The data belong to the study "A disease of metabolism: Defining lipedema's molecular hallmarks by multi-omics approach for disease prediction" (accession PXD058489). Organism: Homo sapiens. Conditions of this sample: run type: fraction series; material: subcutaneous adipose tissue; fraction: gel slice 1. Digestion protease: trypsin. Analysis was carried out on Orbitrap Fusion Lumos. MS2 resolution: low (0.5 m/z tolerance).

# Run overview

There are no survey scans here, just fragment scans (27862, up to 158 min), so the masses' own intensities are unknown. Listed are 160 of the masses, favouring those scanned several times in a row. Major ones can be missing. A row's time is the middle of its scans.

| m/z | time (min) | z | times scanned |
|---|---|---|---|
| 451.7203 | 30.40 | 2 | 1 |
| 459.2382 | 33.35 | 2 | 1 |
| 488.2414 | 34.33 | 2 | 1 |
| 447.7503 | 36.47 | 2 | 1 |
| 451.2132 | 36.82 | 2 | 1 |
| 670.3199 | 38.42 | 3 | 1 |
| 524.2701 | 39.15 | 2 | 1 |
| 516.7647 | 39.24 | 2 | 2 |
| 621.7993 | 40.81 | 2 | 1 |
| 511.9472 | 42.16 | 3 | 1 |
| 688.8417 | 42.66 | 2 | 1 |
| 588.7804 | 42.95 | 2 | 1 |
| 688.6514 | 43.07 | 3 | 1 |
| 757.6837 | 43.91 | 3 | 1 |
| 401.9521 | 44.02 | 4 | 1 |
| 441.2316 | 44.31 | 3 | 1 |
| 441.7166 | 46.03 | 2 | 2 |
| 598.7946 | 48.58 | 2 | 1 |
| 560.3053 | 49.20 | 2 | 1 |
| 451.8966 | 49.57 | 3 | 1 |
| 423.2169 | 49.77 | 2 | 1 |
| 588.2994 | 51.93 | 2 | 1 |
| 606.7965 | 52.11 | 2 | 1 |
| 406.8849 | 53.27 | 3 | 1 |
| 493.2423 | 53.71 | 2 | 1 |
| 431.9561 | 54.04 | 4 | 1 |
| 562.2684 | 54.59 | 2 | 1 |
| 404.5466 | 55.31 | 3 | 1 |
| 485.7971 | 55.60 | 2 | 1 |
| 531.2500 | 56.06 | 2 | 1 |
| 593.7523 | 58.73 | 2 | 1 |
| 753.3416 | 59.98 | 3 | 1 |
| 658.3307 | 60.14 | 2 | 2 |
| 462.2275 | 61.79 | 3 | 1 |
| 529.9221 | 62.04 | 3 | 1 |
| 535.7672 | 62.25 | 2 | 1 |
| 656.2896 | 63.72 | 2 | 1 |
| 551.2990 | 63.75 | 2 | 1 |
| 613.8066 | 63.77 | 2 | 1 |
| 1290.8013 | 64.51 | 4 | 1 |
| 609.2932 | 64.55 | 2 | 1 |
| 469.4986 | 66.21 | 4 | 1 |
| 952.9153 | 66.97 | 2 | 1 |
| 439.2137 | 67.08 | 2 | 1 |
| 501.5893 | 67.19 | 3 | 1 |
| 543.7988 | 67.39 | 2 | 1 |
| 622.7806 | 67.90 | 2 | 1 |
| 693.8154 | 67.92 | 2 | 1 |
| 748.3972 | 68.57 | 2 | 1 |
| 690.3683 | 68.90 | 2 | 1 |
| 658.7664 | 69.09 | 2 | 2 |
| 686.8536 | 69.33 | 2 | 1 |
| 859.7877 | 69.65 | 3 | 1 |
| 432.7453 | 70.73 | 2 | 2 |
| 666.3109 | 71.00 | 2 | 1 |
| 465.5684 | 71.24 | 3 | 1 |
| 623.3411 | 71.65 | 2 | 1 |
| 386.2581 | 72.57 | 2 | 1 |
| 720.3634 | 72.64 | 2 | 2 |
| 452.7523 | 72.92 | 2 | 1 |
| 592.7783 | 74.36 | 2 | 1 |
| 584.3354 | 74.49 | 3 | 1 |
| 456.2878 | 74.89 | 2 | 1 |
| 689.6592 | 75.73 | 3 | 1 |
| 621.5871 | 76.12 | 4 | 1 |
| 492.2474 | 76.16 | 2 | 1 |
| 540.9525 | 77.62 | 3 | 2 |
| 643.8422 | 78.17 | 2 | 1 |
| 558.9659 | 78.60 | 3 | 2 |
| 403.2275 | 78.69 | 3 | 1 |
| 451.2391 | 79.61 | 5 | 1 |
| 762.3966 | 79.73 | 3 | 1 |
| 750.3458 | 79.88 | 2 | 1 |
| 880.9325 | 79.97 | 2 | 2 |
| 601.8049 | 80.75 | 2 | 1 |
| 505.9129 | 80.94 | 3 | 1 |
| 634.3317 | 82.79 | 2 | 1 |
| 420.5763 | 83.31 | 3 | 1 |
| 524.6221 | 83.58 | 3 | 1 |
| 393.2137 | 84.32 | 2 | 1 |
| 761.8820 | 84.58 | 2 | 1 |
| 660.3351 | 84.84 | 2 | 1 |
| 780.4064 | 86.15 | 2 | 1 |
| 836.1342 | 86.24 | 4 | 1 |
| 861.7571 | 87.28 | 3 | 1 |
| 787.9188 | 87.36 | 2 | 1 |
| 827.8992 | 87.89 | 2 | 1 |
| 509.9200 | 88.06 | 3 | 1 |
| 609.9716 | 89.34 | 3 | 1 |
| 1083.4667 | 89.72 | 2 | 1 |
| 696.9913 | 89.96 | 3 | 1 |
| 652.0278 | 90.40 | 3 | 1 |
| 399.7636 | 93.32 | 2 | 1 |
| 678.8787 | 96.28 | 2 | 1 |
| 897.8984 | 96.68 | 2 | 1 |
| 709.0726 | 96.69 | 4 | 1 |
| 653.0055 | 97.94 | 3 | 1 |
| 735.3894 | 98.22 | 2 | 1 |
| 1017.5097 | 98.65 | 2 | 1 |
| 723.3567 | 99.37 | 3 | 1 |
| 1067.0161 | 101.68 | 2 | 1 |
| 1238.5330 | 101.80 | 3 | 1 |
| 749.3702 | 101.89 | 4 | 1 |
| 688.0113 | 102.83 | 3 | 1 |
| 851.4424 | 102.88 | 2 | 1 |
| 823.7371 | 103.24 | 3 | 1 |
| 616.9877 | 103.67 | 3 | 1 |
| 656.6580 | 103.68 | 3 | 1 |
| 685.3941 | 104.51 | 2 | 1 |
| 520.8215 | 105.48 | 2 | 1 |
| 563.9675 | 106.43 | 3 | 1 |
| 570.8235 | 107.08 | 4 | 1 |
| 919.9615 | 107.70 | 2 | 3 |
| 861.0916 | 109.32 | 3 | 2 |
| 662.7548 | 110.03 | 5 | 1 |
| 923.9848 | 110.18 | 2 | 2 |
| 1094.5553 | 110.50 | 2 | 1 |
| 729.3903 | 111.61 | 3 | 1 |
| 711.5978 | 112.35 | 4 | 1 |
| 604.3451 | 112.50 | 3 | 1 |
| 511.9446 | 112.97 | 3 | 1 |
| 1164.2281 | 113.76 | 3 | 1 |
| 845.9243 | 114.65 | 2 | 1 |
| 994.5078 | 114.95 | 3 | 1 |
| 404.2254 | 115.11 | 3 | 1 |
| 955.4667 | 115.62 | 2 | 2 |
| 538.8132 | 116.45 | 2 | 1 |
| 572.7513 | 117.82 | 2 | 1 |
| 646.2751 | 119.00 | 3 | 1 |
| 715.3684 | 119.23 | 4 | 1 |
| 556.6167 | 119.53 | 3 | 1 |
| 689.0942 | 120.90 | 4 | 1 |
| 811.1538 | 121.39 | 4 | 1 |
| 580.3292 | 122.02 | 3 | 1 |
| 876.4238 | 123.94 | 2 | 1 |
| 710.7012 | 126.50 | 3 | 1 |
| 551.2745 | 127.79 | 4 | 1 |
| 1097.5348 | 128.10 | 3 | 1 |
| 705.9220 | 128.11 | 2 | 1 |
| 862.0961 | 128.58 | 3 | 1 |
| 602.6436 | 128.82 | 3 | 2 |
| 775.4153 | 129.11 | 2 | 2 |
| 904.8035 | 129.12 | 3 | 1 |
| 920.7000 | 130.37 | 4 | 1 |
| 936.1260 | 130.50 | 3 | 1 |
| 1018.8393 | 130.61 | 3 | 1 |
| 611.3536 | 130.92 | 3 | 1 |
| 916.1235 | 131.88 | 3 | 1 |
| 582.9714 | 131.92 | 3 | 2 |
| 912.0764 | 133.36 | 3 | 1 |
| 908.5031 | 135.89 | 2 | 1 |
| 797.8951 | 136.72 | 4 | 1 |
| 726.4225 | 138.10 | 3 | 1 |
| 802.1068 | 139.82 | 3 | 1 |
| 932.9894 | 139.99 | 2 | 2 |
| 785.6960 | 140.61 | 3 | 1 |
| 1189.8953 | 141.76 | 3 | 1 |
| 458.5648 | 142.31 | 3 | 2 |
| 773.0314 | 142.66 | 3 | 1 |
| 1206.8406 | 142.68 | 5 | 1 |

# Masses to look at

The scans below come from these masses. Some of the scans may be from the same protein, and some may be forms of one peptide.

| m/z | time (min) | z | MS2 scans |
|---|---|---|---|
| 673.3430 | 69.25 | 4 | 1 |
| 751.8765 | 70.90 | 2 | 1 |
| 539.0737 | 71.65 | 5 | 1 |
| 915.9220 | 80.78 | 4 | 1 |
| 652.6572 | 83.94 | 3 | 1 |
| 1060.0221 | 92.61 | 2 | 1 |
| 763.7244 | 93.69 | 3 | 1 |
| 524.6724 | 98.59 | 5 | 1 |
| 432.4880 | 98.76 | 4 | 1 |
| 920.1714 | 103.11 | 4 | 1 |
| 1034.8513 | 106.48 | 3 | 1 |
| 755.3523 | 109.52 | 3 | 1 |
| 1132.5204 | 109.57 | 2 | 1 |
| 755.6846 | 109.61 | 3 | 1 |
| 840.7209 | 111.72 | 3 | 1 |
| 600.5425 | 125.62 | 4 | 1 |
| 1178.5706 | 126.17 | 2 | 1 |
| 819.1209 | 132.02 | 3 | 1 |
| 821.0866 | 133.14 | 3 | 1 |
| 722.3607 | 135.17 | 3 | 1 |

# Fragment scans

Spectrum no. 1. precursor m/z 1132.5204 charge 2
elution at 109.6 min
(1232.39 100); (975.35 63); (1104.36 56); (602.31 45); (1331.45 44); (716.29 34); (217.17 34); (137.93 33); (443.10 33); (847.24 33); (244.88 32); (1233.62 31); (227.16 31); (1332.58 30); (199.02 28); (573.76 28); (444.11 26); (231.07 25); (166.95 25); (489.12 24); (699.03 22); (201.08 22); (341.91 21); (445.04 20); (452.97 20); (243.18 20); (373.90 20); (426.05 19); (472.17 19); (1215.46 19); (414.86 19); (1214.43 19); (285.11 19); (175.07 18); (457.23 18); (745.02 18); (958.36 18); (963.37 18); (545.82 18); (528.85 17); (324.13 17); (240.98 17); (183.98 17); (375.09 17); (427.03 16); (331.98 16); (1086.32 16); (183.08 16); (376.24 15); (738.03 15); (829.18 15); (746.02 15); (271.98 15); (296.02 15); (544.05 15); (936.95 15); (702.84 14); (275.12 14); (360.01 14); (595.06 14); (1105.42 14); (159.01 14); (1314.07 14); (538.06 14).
Peptide candidates:
  LSEDEETEVQEQMNLLNSR, 99%
Source protein: Dystrophin (DMD, P11532)
Peak labels:
y1 175.07
b2-H2O 183.08
b2 201.08
y4-NH3 472.17
y4 489.12
y5 602.31
y6 716.29
y7 847.24
y8-NH3 958.36
y8 975.35
y9-H2O 1086.32
y9 1104.36
y9 13C 1105.42
y10-H2O 1214.43
y10-NH3 1215.46
y10 1232.39
y11 1331.45
y11 13C 1332.58

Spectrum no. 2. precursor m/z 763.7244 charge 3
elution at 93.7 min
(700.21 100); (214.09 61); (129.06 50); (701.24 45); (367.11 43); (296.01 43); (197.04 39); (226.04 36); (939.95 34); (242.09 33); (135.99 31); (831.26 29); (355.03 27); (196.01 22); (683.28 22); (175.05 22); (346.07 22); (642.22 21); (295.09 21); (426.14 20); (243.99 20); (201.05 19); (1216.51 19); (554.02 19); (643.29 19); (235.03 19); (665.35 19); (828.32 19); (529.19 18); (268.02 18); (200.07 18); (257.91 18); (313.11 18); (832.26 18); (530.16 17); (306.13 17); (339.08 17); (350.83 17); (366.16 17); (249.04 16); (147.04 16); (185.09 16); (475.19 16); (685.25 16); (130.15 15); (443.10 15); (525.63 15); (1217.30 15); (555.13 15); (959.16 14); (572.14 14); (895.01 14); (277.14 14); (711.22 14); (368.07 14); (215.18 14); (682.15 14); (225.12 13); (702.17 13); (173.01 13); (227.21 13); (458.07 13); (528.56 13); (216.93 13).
Peptide candidates:
  QLAAYIADKVDAAQMPQEAQK, 90%
Source protein: Dystrophin (DMD, P11532)
Peak labels:
y1-H2O 129.06
imm Y 135.99
y1 147.04
a2 214.09
b2 242.09
b3-H2O 295.09
b3-NH3 296.01
b3 313.11
y3 346.07
b4-H2O or b7++ 366.16
b4-NH3 367.11
b4-NH3 13C 368.07
y4-NH3 458.07
y4 475.19
b5-H2O 529.19
b6-H2O 642.22
y19+++ or y6-NH3 683.28
y6 700.21
y6 13C 701.24
b8-H2O 828.32
y7 831.26
y7 13C 832.26
y11 1216.51

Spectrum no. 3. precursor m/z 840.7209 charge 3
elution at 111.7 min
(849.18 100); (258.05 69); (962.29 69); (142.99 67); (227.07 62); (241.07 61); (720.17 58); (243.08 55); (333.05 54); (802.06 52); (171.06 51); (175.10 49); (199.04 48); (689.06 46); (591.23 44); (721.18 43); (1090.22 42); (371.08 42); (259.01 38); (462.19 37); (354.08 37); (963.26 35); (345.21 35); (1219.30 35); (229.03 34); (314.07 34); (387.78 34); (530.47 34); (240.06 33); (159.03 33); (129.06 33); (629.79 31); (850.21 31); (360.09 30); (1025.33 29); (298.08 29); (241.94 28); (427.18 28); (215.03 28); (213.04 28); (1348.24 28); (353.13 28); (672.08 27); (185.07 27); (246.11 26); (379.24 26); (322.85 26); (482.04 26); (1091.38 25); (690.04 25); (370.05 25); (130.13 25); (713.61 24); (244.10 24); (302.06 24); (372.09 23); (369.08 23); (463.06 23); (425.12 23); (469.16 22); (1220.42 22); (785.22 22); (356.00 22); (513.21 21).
Peptide candidates:
  (+43.01)-KM(+15.99)QQNIQELEEQLEEEESAR, 65%
  K(+43.01)M(+15.99)QQNIQELEEQLEEEESAR, 15%
Source protein: Myosin-9 (MYH9, P35579), if the peptide is right
Peak labels (best match):
y1 175.10
y2 246.11
b2-NH3 302.06
y3 333.05
b5++ 345.21
y7++ 425.12
y4 462.19
b8++ 530.47
y5 591.23
b5-NH3 672.08
b5 689.06
b5 13C 690.04
y6 720.17
b6-NH3 785.22
b6 802.06
y7 849.18
y7 13C 850.21
y8 962.29
y8 13C 963.26
y9 1090.22
y9 13C 1091.38
y10 1219.30
y10 13C 1220.42
y11 1348.24

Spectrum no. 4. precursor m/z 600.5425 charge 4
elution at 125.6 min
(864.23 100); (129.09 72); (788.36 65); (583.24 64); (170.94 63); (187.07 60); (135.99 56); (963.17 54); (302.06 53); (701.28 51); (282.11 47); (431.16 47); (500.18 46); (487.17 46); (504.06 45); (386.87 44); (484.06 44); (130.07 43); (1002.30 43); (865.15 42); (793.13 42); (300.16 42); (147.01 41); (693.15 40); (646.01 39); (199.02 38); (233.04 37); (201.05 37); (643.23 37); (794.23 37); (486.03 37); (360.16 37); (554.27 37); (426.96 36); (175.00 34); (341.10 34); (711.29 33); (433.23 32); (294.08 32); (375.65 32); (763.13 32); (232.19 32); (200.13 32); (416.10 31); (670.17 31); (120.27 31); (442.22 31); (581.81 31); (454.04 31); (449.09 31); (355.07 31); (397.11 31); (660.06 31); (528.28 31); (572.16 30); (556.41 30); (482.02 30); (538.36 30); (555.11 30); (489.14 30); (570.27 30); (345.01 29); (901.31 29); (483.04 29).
Peptide candidates:
  EKGQGPMFLDADFVAFTNHFK, 98%
Source protein: Dystrophin (DMD, P11532)
Peak labels:
y1 147.01
y2 294.08
y3 431.16
b5 500.18
y5 646.01
y13++ 763.13
y6 793.13
y7 864.23
y7 13C 865.15
y8 963.17

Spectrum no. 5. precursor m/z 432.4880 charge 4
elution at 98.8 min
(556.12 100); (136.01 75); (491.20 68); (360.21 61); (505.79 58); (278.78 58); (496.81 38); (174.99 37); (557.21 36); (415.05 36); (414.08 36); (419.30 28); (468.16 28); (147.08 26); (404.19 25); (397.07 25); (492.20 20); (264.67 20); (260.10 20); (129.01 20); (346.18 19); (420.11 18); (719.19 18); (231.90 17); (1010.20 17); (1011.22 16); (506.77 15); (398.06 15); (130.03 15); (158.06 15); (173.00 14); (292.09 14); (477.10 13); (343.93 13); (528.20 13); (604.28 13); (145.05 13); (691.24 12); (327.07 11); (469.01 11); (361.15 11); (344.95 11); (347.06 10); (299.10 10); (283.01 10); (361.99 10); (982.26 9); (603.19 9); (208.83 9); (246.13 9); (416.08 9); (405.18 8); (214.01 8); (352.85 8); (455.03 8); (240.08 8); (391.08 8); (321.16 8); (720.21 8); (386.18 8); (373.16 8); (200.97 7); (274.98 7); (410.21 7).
Peptide candidates:
  RYVHYFSGLLSGSIK, 99%
Source protein: Tensin-1 (TNS1, Q9HBL0)
Peak labels:
a1 or y1-H2O 129.01
imm Y 136.01
y1 147.08
y5++ 246.13
y2 260.10
b4++ 278.78
a2 292.09
b5++ 360.21
y4-H2O 386.18
a3 391.08
y4 404.19
y4 13C 405.18
b3 419.30
b7-H2O++ 468.16
b7++ 477.10
y5 491.20
y5 13C 492.20
b8-H2O++ 496.81
b8++ 505.79
b4 556.12
b4 13C 557.21
y6 604.28
b12++ or a5 691.24
b5 719.19
b5 13C 720.21

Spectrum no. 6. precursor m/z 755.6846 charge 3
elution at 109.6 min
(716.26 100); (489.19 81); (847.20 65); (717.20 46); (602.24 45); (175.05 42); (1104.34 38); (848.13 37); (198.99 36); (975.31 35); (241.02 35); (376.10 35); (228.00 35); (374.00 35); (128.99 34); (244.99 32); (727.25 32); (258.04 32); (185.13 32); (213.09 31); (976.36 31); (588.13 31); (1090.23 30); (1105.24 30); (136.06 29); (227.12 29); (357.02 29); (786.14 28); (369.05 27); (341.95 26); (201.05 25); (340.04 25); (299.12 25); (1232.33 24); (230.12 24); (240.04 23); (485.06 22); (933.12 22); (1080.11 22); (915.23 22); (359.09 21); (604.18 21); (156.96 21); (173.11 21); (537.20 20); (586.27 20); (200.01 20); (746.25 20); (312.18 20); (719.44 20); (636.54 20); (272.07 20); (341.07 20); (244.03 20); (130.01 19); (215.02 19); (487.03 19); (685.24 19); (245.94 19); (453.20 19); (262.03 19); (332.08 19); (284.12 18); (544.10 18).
Peptide candidates:
  LSEDEETEVQEQMNLLNSR at M+1, 99%
Source protein: Dystrophin (DMD, P11532)
Peak labels:
y1-H2O 156.96
y1 175.05
b2 201.05
y2-H2O 244.03
y4++ or y2-NH3 244.99
y2 262.03
y3-NH3 or y6++ 359.09
y3 376.10
y4 489.19
y5 602.24
b6-H2O 685.24
y6 716.26
y6 13C 717.20
b7-H2O 786.14
y7 847.20
y7 13C 848.13
b8-H2O 915.23
b8 933.12
y8 975.31
y9 1104.34
y9 13C 1105.24

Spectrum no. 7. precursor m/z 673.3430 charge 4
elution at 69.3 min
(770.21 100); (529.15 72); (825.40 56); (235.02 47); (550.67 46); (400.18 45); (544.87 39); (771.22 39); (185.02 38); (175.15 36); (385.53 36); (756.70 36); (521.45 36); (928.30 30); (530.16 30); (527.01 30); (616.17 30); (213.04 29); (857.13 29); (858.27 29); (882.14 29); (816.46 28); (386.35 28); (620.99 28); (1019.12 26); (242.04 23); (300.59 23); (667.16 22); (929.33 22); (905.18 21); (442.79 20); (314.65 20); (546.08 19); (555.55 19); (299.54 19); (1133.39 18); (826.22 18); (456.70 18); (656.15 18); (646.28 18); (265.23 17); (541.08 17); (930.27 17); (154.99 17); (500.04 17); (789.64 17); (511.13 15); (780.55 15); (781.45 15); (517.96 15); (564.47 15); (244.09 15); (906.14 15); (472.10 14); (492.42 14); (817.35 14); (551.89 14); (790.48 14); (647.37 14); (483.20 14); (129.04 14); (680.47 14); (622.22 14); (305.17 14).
Peptide candidates:
  HPGAHQGNLASGLHSNAIASPGSPSLGR, 99%
Source protein: Tensin-1 (TNS1, Q9HBL0)
Peak labels:
y1 175.15
b2 235.02
y5++ 265.23
b6++ 314.65
y8++ 385.53
b8++ 400.18
b9++ 456.70
a5 472.10
b10++ 492.42
b5 500.04
y5-H2O 511.13
y5 529.15
y5 13C 530.16
y17+++ 541.08
b17+++ 550.67
y6 616.17
b13++ 620.99
y7-NH3 656.15
b7-H2O 667.16
y8 770.21
y8 13C 771.22
b16++ 789.64
b17-H2O++ 816.46
b17++ 825.40
y9 857.13
b18++ 882.14
y10 928.30
y10 13C 929.33

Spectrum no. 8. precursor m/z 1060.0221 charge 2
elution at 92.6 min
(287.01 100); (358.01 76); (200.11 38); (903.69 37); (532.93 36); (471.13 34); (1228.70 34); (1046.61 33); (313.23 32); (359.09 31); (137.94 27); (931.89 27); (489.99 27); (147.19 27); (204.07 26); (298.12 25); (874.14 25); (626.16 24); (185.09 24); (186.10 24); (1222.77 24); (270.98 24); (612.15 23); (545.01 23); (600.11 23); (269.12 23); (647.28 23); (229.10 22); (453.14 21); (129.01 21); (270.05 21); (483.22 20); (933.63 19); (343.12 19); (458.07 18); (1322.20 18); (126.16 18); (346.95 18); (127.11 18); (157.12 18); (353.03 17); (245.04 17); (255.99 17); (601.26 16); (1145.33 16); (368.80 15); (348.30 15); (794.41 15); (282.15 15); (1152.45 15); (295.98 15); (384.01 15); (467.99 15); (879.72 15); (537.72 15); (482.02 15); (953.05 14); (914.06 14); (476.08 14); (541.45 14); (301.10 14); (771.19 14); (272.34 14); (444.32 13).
Peptide candidates:
  SAQALVEQM(+15.99)VNEGVNADSIK, 90%
Source protein: Dystrophin (DMD, P11532)
Peak labels:
y1-H2O 129.01
y1 147.19
b3-H2O 269.12
b3 287.01
y3 346.95
b4 358.01
b5-H2O 453.14
b5 471.13
y5 532.93
y6 647.28
y10 1046.61
y11 1145.33

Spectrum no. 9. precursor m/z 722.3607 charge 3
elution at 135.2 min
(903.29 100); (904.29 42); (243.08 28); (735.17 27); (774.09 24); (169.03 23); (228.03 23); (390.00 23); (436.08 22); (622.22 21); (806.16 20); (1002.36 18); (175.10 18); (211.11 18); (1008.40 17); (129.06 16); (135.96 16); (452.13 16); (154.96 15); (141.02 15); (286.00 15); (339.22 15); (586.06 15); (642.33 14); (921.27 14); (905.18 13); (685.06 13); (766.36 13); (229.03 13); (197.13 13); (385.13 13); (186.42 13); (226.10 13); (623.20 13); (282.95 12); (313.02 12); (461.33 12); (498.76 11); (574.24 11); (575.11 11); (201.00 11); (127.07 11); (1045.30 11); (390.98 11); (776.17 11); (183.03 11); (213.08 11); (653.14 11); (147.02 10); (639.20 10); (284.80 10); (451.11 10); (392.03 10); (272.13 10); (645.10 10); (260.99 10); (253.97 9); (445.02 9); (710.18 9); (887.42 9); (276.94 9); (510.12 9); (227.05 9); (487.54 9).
Peptide candidates:
  LEM(+15.99)PSSLM(+15.99)LEVPALADFNR, 99%
Source protein: Dystrophin (DMD, P11532)
Peak labels:
y1 175.10
b2 243.08
b3 390.00
y3 436.08
b5 574.24
y5 622.22
y6 735.17
b7 774.09
y7 806.16
y8 903.29
y8 13C 904.29
b8 921.27
y9 1002.36

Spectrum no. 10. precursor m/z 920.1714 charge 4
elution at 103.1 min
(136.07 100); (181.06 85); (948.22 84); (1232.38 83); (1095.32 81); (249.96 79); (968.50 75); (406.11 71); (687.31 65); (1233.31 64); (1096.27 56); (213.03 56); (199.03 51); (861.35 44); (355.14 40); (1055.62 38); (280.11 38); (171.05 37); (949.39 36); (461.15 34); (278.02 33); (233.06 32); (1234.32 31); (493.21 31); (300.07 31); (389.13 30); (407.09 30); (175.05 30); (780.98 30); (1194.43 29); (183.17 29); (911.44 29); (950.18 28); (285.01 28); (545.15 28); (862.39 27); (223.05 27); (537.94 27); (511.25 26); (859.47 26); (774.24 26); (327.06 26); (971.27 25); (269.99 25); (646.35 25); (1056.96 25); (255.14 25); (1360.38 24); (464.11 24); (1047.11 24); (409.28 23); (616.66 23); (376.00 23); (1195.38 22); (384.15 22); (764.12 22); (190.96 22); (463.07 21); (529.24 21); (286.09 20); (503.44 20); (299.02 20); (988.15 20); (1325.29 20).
Peptide candidates:
  NYQSSSPLPTVGSSYSSPDYSLQHFSSSPESQAR, 99%
Source protein: Tensin-1 (TNS1, Q9HBL0)
Peak labels:
imm Y 136.07
y1 175.05
a2 249.96
b2 278.02
b3 406.11
y4 461.15
b4 493.21
y11++ or b12++ 616.66
y6 687.31
b7 764.12
y7 774.24
y14++ 780.98
y8 861.35
y8 13C 862.39
b18-H2O++ 911.44
y9 948.22
y9 13C 949.39
y17++ 968.50
y19++ 1055.62
y10 1095.32
y10 13C 1096.27
y11 1232.38
y11 13C 1233.31
y12 1360.38

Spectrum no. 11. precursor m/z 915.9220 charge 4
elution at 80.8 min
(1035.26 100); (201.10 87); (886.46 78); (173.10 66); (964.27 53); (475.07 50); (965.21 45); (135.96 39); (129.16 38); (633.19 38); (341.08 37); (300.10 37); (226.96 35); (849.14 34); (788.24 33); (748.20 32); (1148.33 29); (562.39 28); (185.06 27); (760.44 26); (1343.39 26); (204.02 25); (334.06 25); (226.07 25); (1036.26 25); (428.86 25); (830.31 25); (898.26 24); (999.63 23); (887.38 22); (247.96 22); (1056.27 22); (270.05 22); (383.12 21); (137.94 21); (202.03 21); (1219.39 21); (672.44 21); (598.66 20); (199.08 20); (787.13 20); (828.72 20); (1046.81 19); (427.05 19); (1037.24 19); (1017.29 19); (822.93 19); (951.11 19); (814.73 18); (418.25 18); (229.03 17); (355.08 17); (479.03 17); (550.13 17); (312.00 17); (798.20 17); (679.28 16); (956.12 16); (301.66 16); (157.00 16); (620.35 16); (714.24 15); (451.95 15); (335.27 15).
Peptide candidates:
  SLVEPKEDEKGDDVDDPENQNSALADTDASGGLTK at M+1, 75%
  SLVEPKEDEKGDDVDDPENQN(+0.98)SALADTDASGGLTK, 10%
Source protein: A-kinase anchor protein 12 (AKAP12, Q02952)
Peak labels (best match):
a2 173.10
b2 201.10
y2 247.96
b3 300.10
y4 418.25
y5 475.07
y6 562.39
y7 633.19
y8 748.20
y17-H2O++ 822.93
b15++ 828.72
y9 849.14
b16++ 886.46
b8 898.26
y10 964.27
b18++ 999.63
y11-H2O 1017.29
y11 1035.26
y11 13C 1036.26
b19++ 1056.27
y12 1148.33
y13 1219.39

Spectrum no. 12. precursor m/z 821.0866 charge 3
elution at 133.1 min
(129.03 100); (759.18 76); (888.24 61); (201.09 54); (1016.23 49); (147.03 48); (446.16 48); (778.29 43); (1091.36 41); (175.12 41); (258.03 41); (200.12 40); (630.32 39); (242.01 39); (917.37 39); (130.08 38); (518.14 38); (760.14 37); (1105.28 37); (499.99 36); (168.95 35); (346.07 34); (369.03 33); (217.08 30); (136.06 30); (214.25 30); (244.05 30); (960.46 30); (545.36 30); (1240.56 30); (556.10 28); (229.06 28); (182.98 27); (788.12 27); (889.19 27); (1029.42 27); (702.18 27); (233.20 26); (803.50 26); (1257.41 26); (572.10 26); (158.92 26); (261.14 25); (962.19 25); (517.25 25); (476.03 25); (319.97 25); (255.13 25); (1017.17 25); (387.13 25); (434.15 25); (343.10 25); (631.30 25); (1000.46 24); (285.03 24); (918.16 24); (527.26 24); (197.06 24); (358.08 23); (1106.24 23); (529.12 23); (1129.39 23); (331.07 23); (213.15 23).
Peptide candidates:
  KLK(+43.01)SMEAEMIQLQEELAAAER, 70%
  K(+43.01)LKSMEAEMIQLQEELAAAER, 15%
Source protein: Myosin-9 (MYH9, P35579)
Peak labels (best match):
y1 175.12
b2 242.01
y3-NH3 358.08
y4 446.16
b4 499.99
y5 517.25
y10-H2O++ 556.10
y6 630.32
y7 759.18
y20+++ or b13-H2O++ 778.29
y8 888.24
y8 13C 889.19
b8 960.46
y9 1016.23
y9 13C 1017.17
b9 1091.36
y10 1129.39
y11 1257.41

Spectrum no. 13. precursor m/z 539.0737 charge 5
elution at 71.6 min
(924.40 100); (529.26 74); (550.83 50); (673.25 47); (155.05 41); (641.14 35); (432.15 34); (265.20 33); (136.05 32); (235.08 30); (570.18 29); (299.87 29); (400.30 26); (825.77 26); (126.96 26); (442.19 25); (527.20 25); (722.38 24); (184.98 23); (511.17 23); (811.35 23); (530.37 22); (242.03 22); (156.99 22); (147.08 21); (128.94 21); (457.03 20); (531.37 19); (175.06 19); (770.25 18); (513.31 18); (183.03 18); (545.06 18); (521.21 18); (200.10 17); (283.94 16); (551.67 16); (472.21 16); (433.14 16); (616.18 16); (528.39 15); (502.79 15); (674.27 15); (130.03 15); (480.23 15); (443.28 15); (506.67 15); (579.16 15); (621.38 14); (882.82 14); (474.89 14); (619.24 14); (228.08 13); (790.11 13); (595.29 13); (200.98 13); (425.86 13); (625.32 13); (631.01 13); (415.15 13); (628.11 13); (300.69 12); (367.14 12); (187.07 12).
Relative to scan 7, this peptide measures about 0.99 Da heavier. Shared peaks include scan 7's b8++, b17++, b17+++, y1, y5, y5++, y6 and y8.
Peptide candidates:
  HPGAHQGNLASGLHSN(+0.98)AIASPGSPSLGR, 50%
  HPGAHQGN(+0.98)LASGLHSNAIASPGSPSLGR, 25%
  HPGAHQ(+0.98)GNLASGLHSNAIASPGSPSLGR, 5%
Source protein: Tensin-1 (TNS1, Q9HBL0)
Peak labels (best match):
y1 175.06
b2 235.08
y5++ 265.20
b8++ 400.30
y4-NH3 415.15
y4 432.15
y5 529.26
y5 13C 530.37
b17+++ 550.83
y6 616.18
b6 628.11
y7 673.25
y7 13C 674.27
y8 770.25
y17++ 811.35
b17++ 825.77

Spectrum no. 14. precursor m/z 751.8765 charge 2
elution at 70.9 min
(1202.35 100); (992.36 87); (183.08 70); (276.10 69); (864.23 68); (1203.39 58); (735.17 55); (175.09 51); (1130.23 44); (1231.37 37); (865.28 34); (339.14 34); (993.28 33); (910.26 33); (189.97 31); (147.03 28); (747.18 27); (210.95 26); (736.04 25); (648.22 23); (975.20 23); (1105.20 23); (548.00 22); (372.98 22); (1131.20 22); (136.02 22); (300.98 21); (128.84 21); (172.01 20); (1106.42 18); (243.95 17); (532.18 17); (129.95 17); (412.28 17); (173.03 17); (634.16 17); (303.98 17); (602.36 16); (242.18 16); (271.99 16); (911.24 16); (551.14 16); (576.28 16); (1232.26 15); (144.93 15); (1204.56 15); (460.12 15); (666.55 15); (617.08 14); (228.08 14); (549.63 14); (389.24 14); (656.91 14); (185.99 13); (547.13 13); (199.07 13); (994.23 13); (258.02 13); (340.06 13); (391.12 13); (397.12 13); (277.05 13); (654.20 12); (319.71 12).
Peptide candidates:
  DGQPLQESTSATLR, 99%
Source protein: Sialoadhesin (SIGLEC1, Q9BZZ2)
Peak labels:
a2 144.93
y1 175.09
b3 300.98
y4 460.12
y5 547.13
y6 648.22
y7 735.17
y7 13C 736.04
y8 864.23
y8 13C 865.28
y9 992.36
y9 13C 993.28
y11 1202.35
y11 13C 1203.39

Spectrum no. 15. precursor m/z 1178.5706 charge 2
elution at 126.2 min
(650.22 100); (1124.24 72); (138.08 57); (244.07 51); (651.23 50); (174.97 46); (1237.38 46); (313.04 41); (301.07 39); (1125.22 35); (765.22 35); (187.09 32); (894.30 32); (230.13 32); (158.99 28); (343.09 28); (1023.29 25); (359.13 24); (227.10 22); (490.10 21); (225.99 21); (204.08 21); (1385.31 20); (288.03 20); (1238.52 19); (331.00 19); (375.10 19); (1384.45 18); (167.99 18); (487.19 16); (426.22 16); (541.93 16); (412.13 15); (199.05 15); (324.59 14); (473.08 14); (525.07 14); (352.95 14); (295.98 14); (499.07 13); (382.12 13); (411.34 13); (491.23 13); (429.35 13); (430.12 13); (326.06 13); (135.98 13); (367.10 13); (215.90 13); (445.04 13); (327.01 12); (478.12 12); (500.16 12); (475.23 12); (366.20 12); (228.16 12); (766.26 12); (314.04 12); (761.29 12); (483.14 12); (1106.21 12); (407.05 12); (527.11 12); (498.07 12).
Peptide candidates:
  SVNESLN(+0.98)NLFITEEDYQALR, 30%
  SVNESLNN(+0.98)LFITEEDYQALR, 10%
Source protein: Clathrin heavy chain 1 (CLTC, Q00610), if the peptide is right
Peak labels (best match):
imm Y 135.98
a2 158.99
y1 174.97
b2 187.09
y2 288.03
b3 301.07
y3 359.13
b4-H2O 412.13
y4 487.19
b5-H2O 499.07
y5 650.22
y5 13C 651.23
y6 765.22
y6 13C 766.26
y7 894.30
y8 1023.29
y9 1124.24
y9 13C 1125.22
y10 1237.38
y10 13C 1238.52
y11 1384.45

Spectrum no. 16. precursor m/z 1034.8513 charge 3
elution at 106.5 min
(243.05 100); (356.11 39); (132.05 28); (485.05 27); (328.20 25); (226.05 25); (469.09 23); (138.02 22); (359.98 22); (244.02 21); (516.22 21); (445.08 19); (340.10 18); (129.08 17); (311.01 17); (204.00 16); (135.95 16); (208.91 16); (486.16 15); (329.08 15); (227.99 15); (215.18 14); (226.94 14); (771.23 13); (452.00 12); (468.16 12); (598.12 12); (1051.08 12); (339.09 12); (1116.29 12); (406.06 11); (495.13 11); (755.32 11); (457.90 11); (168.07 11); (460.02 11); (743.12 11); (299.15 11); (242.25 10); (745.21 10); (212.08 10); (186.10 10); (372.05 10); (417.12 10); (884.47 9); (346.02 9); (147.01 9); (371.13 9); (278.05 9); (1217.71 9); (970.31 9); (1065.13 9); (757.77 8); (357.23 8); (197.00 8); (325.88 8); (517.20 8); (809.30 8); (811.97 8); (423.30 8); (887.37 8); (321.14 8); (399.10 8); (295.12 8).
Peptide candidates:
  NQLEIYNQPNQEGPFDVKETEIAVQAK, 90%
Source protein: Dystrophin (DMD, P11532)
Peak labels:
imm Y 135.95
y1 147.01
b2-NH3 226.05
b2 243.05
a3 or y3-H2O 328.20
b3-NH3 339.09
y3 346.02
b3 356.11
b3 13C 357.23
y4 445.08
b4-NH3 468.16
y5 516.22
y5 13C 517.20
b15++ 887.37

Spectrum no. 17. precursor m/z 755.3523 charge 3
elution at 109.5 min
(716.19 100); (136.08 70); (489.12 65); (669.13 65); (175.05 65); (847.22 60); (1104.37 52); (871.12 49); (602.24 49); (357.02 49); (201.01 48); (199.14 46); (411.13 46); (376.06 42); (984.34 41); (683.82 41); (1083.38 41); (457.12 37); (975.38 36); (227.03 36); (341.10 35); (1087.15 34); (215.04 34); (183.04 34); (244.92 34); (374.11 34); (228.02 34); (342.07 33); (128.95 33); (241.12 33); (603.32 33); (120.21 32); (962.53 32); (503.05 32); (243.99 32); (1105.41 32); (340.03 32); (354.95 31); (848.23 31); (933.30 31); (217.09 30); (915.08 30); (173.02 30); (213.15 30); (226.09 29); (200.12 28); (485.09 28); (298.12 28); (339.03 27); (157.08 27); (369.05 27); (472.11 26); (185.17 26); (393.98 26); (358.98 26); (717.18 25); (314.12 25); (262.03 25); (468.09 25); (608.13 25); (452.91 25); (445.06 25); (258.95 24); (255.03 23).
Same neutral mass as scan 1, in a different charge state and at about the same time. Recurring here: that scan's b2, y1, y4, y5, y6, y7, y8 and y9.
Peptide candidates:
  LSEDEETEVQEQMNLLNSR, 99%
Source protein: Dystrophin (DMD, P11532)
Peak labels:
y1-H2O 157.08
a2 173.02
y1 175.05
b2-H2O 183.04
b2 201.01
y2 262.03
y3-NH3 or y6++ 358.98
y3 376.06
b4 445.06
y4-NH3 472.11
y4 489.12
y5 602.24
y10-NH3++ or y10-H2O++ 608.13
y6 716.19
y6 13C 717.18
y7 847.22
y7 13C 848.23
b8 933.30
y8 975.38
y9 1104.37
y9 13C 1105.41

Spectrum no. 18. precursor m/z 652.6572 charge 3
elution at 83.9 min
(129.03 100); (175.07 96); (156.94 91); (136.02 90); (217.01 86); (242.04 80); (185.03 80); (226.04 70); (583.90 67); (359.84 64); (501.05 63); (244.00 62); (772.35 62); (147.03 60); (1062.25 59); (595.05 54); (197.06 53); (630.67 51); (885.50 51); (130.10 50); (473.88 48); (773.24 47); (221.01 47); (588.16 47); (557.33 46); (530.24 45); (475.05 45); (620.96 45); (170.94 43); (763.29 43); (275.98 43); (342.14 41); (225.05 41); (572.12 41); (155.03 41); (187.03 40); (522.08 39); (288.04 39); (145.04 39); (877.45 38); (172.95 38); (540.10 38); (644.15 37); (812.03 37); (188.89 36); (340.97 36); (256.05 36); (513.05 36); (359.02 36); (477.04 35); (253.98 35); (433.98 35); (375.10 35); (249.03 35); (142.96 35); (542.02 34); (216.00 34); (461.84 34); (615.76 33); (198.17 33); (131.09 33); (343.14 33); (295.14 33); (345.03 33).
Peptide candidates:
  TDEPVPGASSATAALSPQEK, 90%
Source protein: Tensin-1 (TNS1, Q9HBL0)
Peak labels:
y1-H2O 129.03
y1 147.03
b2 217.01
y2 275.98
b12++ 557.33
y5 588.16
y13++ 630.67
y7 772.35

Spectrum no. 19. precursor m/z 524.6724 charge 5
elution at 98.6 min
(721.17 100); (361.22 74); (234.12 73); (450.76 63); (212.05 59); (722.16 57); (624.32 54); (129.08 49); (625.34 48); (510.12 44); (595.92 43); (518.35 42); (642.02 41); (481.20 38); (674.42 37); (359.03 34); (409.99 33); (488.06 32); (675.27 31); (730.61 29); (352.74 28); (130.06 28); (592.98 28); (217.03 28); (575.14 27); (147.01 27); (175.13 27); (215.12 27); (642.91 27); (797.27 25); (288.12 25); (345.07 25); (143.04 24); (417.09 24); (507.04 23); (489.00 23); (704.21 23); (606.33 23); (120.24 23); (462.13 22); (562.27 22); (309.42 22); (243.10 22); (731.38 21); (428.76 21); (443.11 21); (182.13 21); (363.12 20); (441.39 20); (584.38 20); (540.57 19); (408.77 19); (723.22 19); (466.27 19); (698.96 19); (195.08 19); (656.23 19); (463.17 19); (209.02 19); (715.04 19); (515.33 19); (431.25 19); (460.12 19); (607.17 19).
Peptide candidates:
  M(+15.99)NNKPLFLHHVIMHGIPNFESK, 85%
  MNNKPLFLHHVIM(+15.99)HGIPNFESK, 15%
Source protein: Tensin-1 (TNS1, Q9HBL0)
Peak labels (best match):
y1-H2O 129.08
y1 147.01
y2-NH3 217.03
y2 234.12
y3-H2O 345.07
y6++ 361.22
y3 363.12
b7++ 431.25
y4 510.12
b15+++ 595.92
y5 624.32
b11++ 674.42
b18+++ or y6-NH3 704.21
y6 721.17
y6 13C 722.16

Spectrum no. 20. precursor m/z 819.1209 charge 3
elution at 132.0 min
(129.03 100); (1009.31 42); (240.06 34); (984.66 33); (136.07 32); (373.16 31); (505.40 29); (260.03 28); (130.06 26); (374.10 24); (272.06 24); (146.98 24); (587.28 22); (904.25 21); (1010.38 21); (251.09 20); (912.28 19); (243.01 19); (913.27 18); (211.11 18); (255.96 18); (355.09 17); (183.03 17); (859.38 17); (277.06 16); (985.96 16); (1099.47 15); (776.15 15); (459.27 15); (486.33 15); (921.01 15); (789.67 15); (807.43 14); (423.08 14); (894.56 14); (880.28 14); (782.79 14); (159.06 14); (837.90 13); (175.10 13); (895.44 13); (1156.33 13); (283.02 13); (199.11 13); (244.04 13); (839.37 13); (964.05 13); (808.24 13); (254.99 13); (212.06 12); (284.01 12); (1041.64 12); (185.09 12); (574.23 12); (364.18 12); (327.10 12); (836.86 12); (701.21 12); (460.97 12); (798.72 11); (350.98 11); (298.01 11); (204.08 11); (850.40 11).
Peptide candidates: no confident match

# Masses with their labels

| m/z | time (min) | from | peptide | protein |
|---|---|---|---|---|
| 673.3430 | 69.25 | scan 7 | HPGAHQGNLASGLHSNAIASPGSPSLGR | TNS1 |
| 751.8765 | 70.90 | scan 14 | DGQPLQESTSATLR | SIGLEC1 |
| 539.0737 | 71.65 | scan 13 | HPGAHQGNLASGLHSN(+0.98)AIASPGSPSLGR (site uncertain) | TNS1 |
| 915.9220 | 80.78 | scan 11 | SLVEPKEDEKGDDVDDPENQNSALADTDASGGLTK at M+1 (modification uncertain) | AKAP12 |
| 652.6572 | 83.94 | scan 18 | TDEPVPGASSATAALSPQEK | TNS1 |
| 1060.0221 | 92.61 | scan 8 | SAQALVEQM(+15.99)VNEGVNADSIK | DMD |
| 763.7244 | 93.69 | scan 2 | QLAAYIADKVDAAQMPQEAQK | DMD |
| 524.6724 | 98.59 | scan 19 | M(+15.99)NNKPLFLHHVIMHGIPNFESK (site uncertain) | TNS1 |
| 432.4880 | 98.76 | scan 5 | RYVHYFSGLLSGSIK | TNS1 |
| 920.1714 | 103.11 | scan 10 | NYQSSSPLPTVGSSYSSPDYSLQHFSSSPESQAR | TNS1 |
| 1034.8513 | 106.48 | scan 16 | NQLEIYNQPNQEGPFDVKETEIAVQAK | DMD |
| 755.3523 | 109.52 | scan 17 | LSEDEETEVQEQMNLLNSR | DMD |
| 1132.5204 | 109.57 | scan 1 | LSEDEETEVQEQMNLLNSR | DMD |
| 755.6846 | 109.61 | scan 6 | LSEDEETEVQEQMNLLNSR at M+1 | DMD |
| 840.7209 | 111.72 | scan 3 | (+43.01)-KM(+15.99)QQNIQELEEQLEEEESAR (uncertain) | MYH9, if the peptide is right |
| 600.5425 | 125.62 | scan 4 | EKGQGPMFLDADFVAFTNHFK | DMD |
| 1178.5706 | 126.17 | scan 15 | SVNESLN(+0.98)NLFITEEDYQALR (only a guess) | CLTC, if the peptide is right |
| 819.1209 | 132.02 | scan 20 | unknown | - |
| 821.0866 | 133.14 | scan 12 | KLK(+43.01)SMEAEMIQLQEELAAAER (site uncertain) | MYH9 |
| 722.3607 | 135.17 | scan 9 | LEM(+15.99)PSSLM(+15.99)LEVPALADFNR | DMD |

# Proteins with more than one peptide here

- Scans 1, 2, 4, 6, 8, 9, 16 and 17: 6 peptides of Dystrophin (DMD, P11532). These scans cover residues 412-430, 783-802, 899-919, 1392-1412, 2349-2375 and 2459-2477 of its 3685 residues.
- Scans 5, 7, 10, 13, 18 and 19: 5 peptides of Tensin-1 (TNS1, Q9HBL0). These scans cover residues 289-325, 543-562, 1234-1267 and 1379-1406 of its 1839 residues.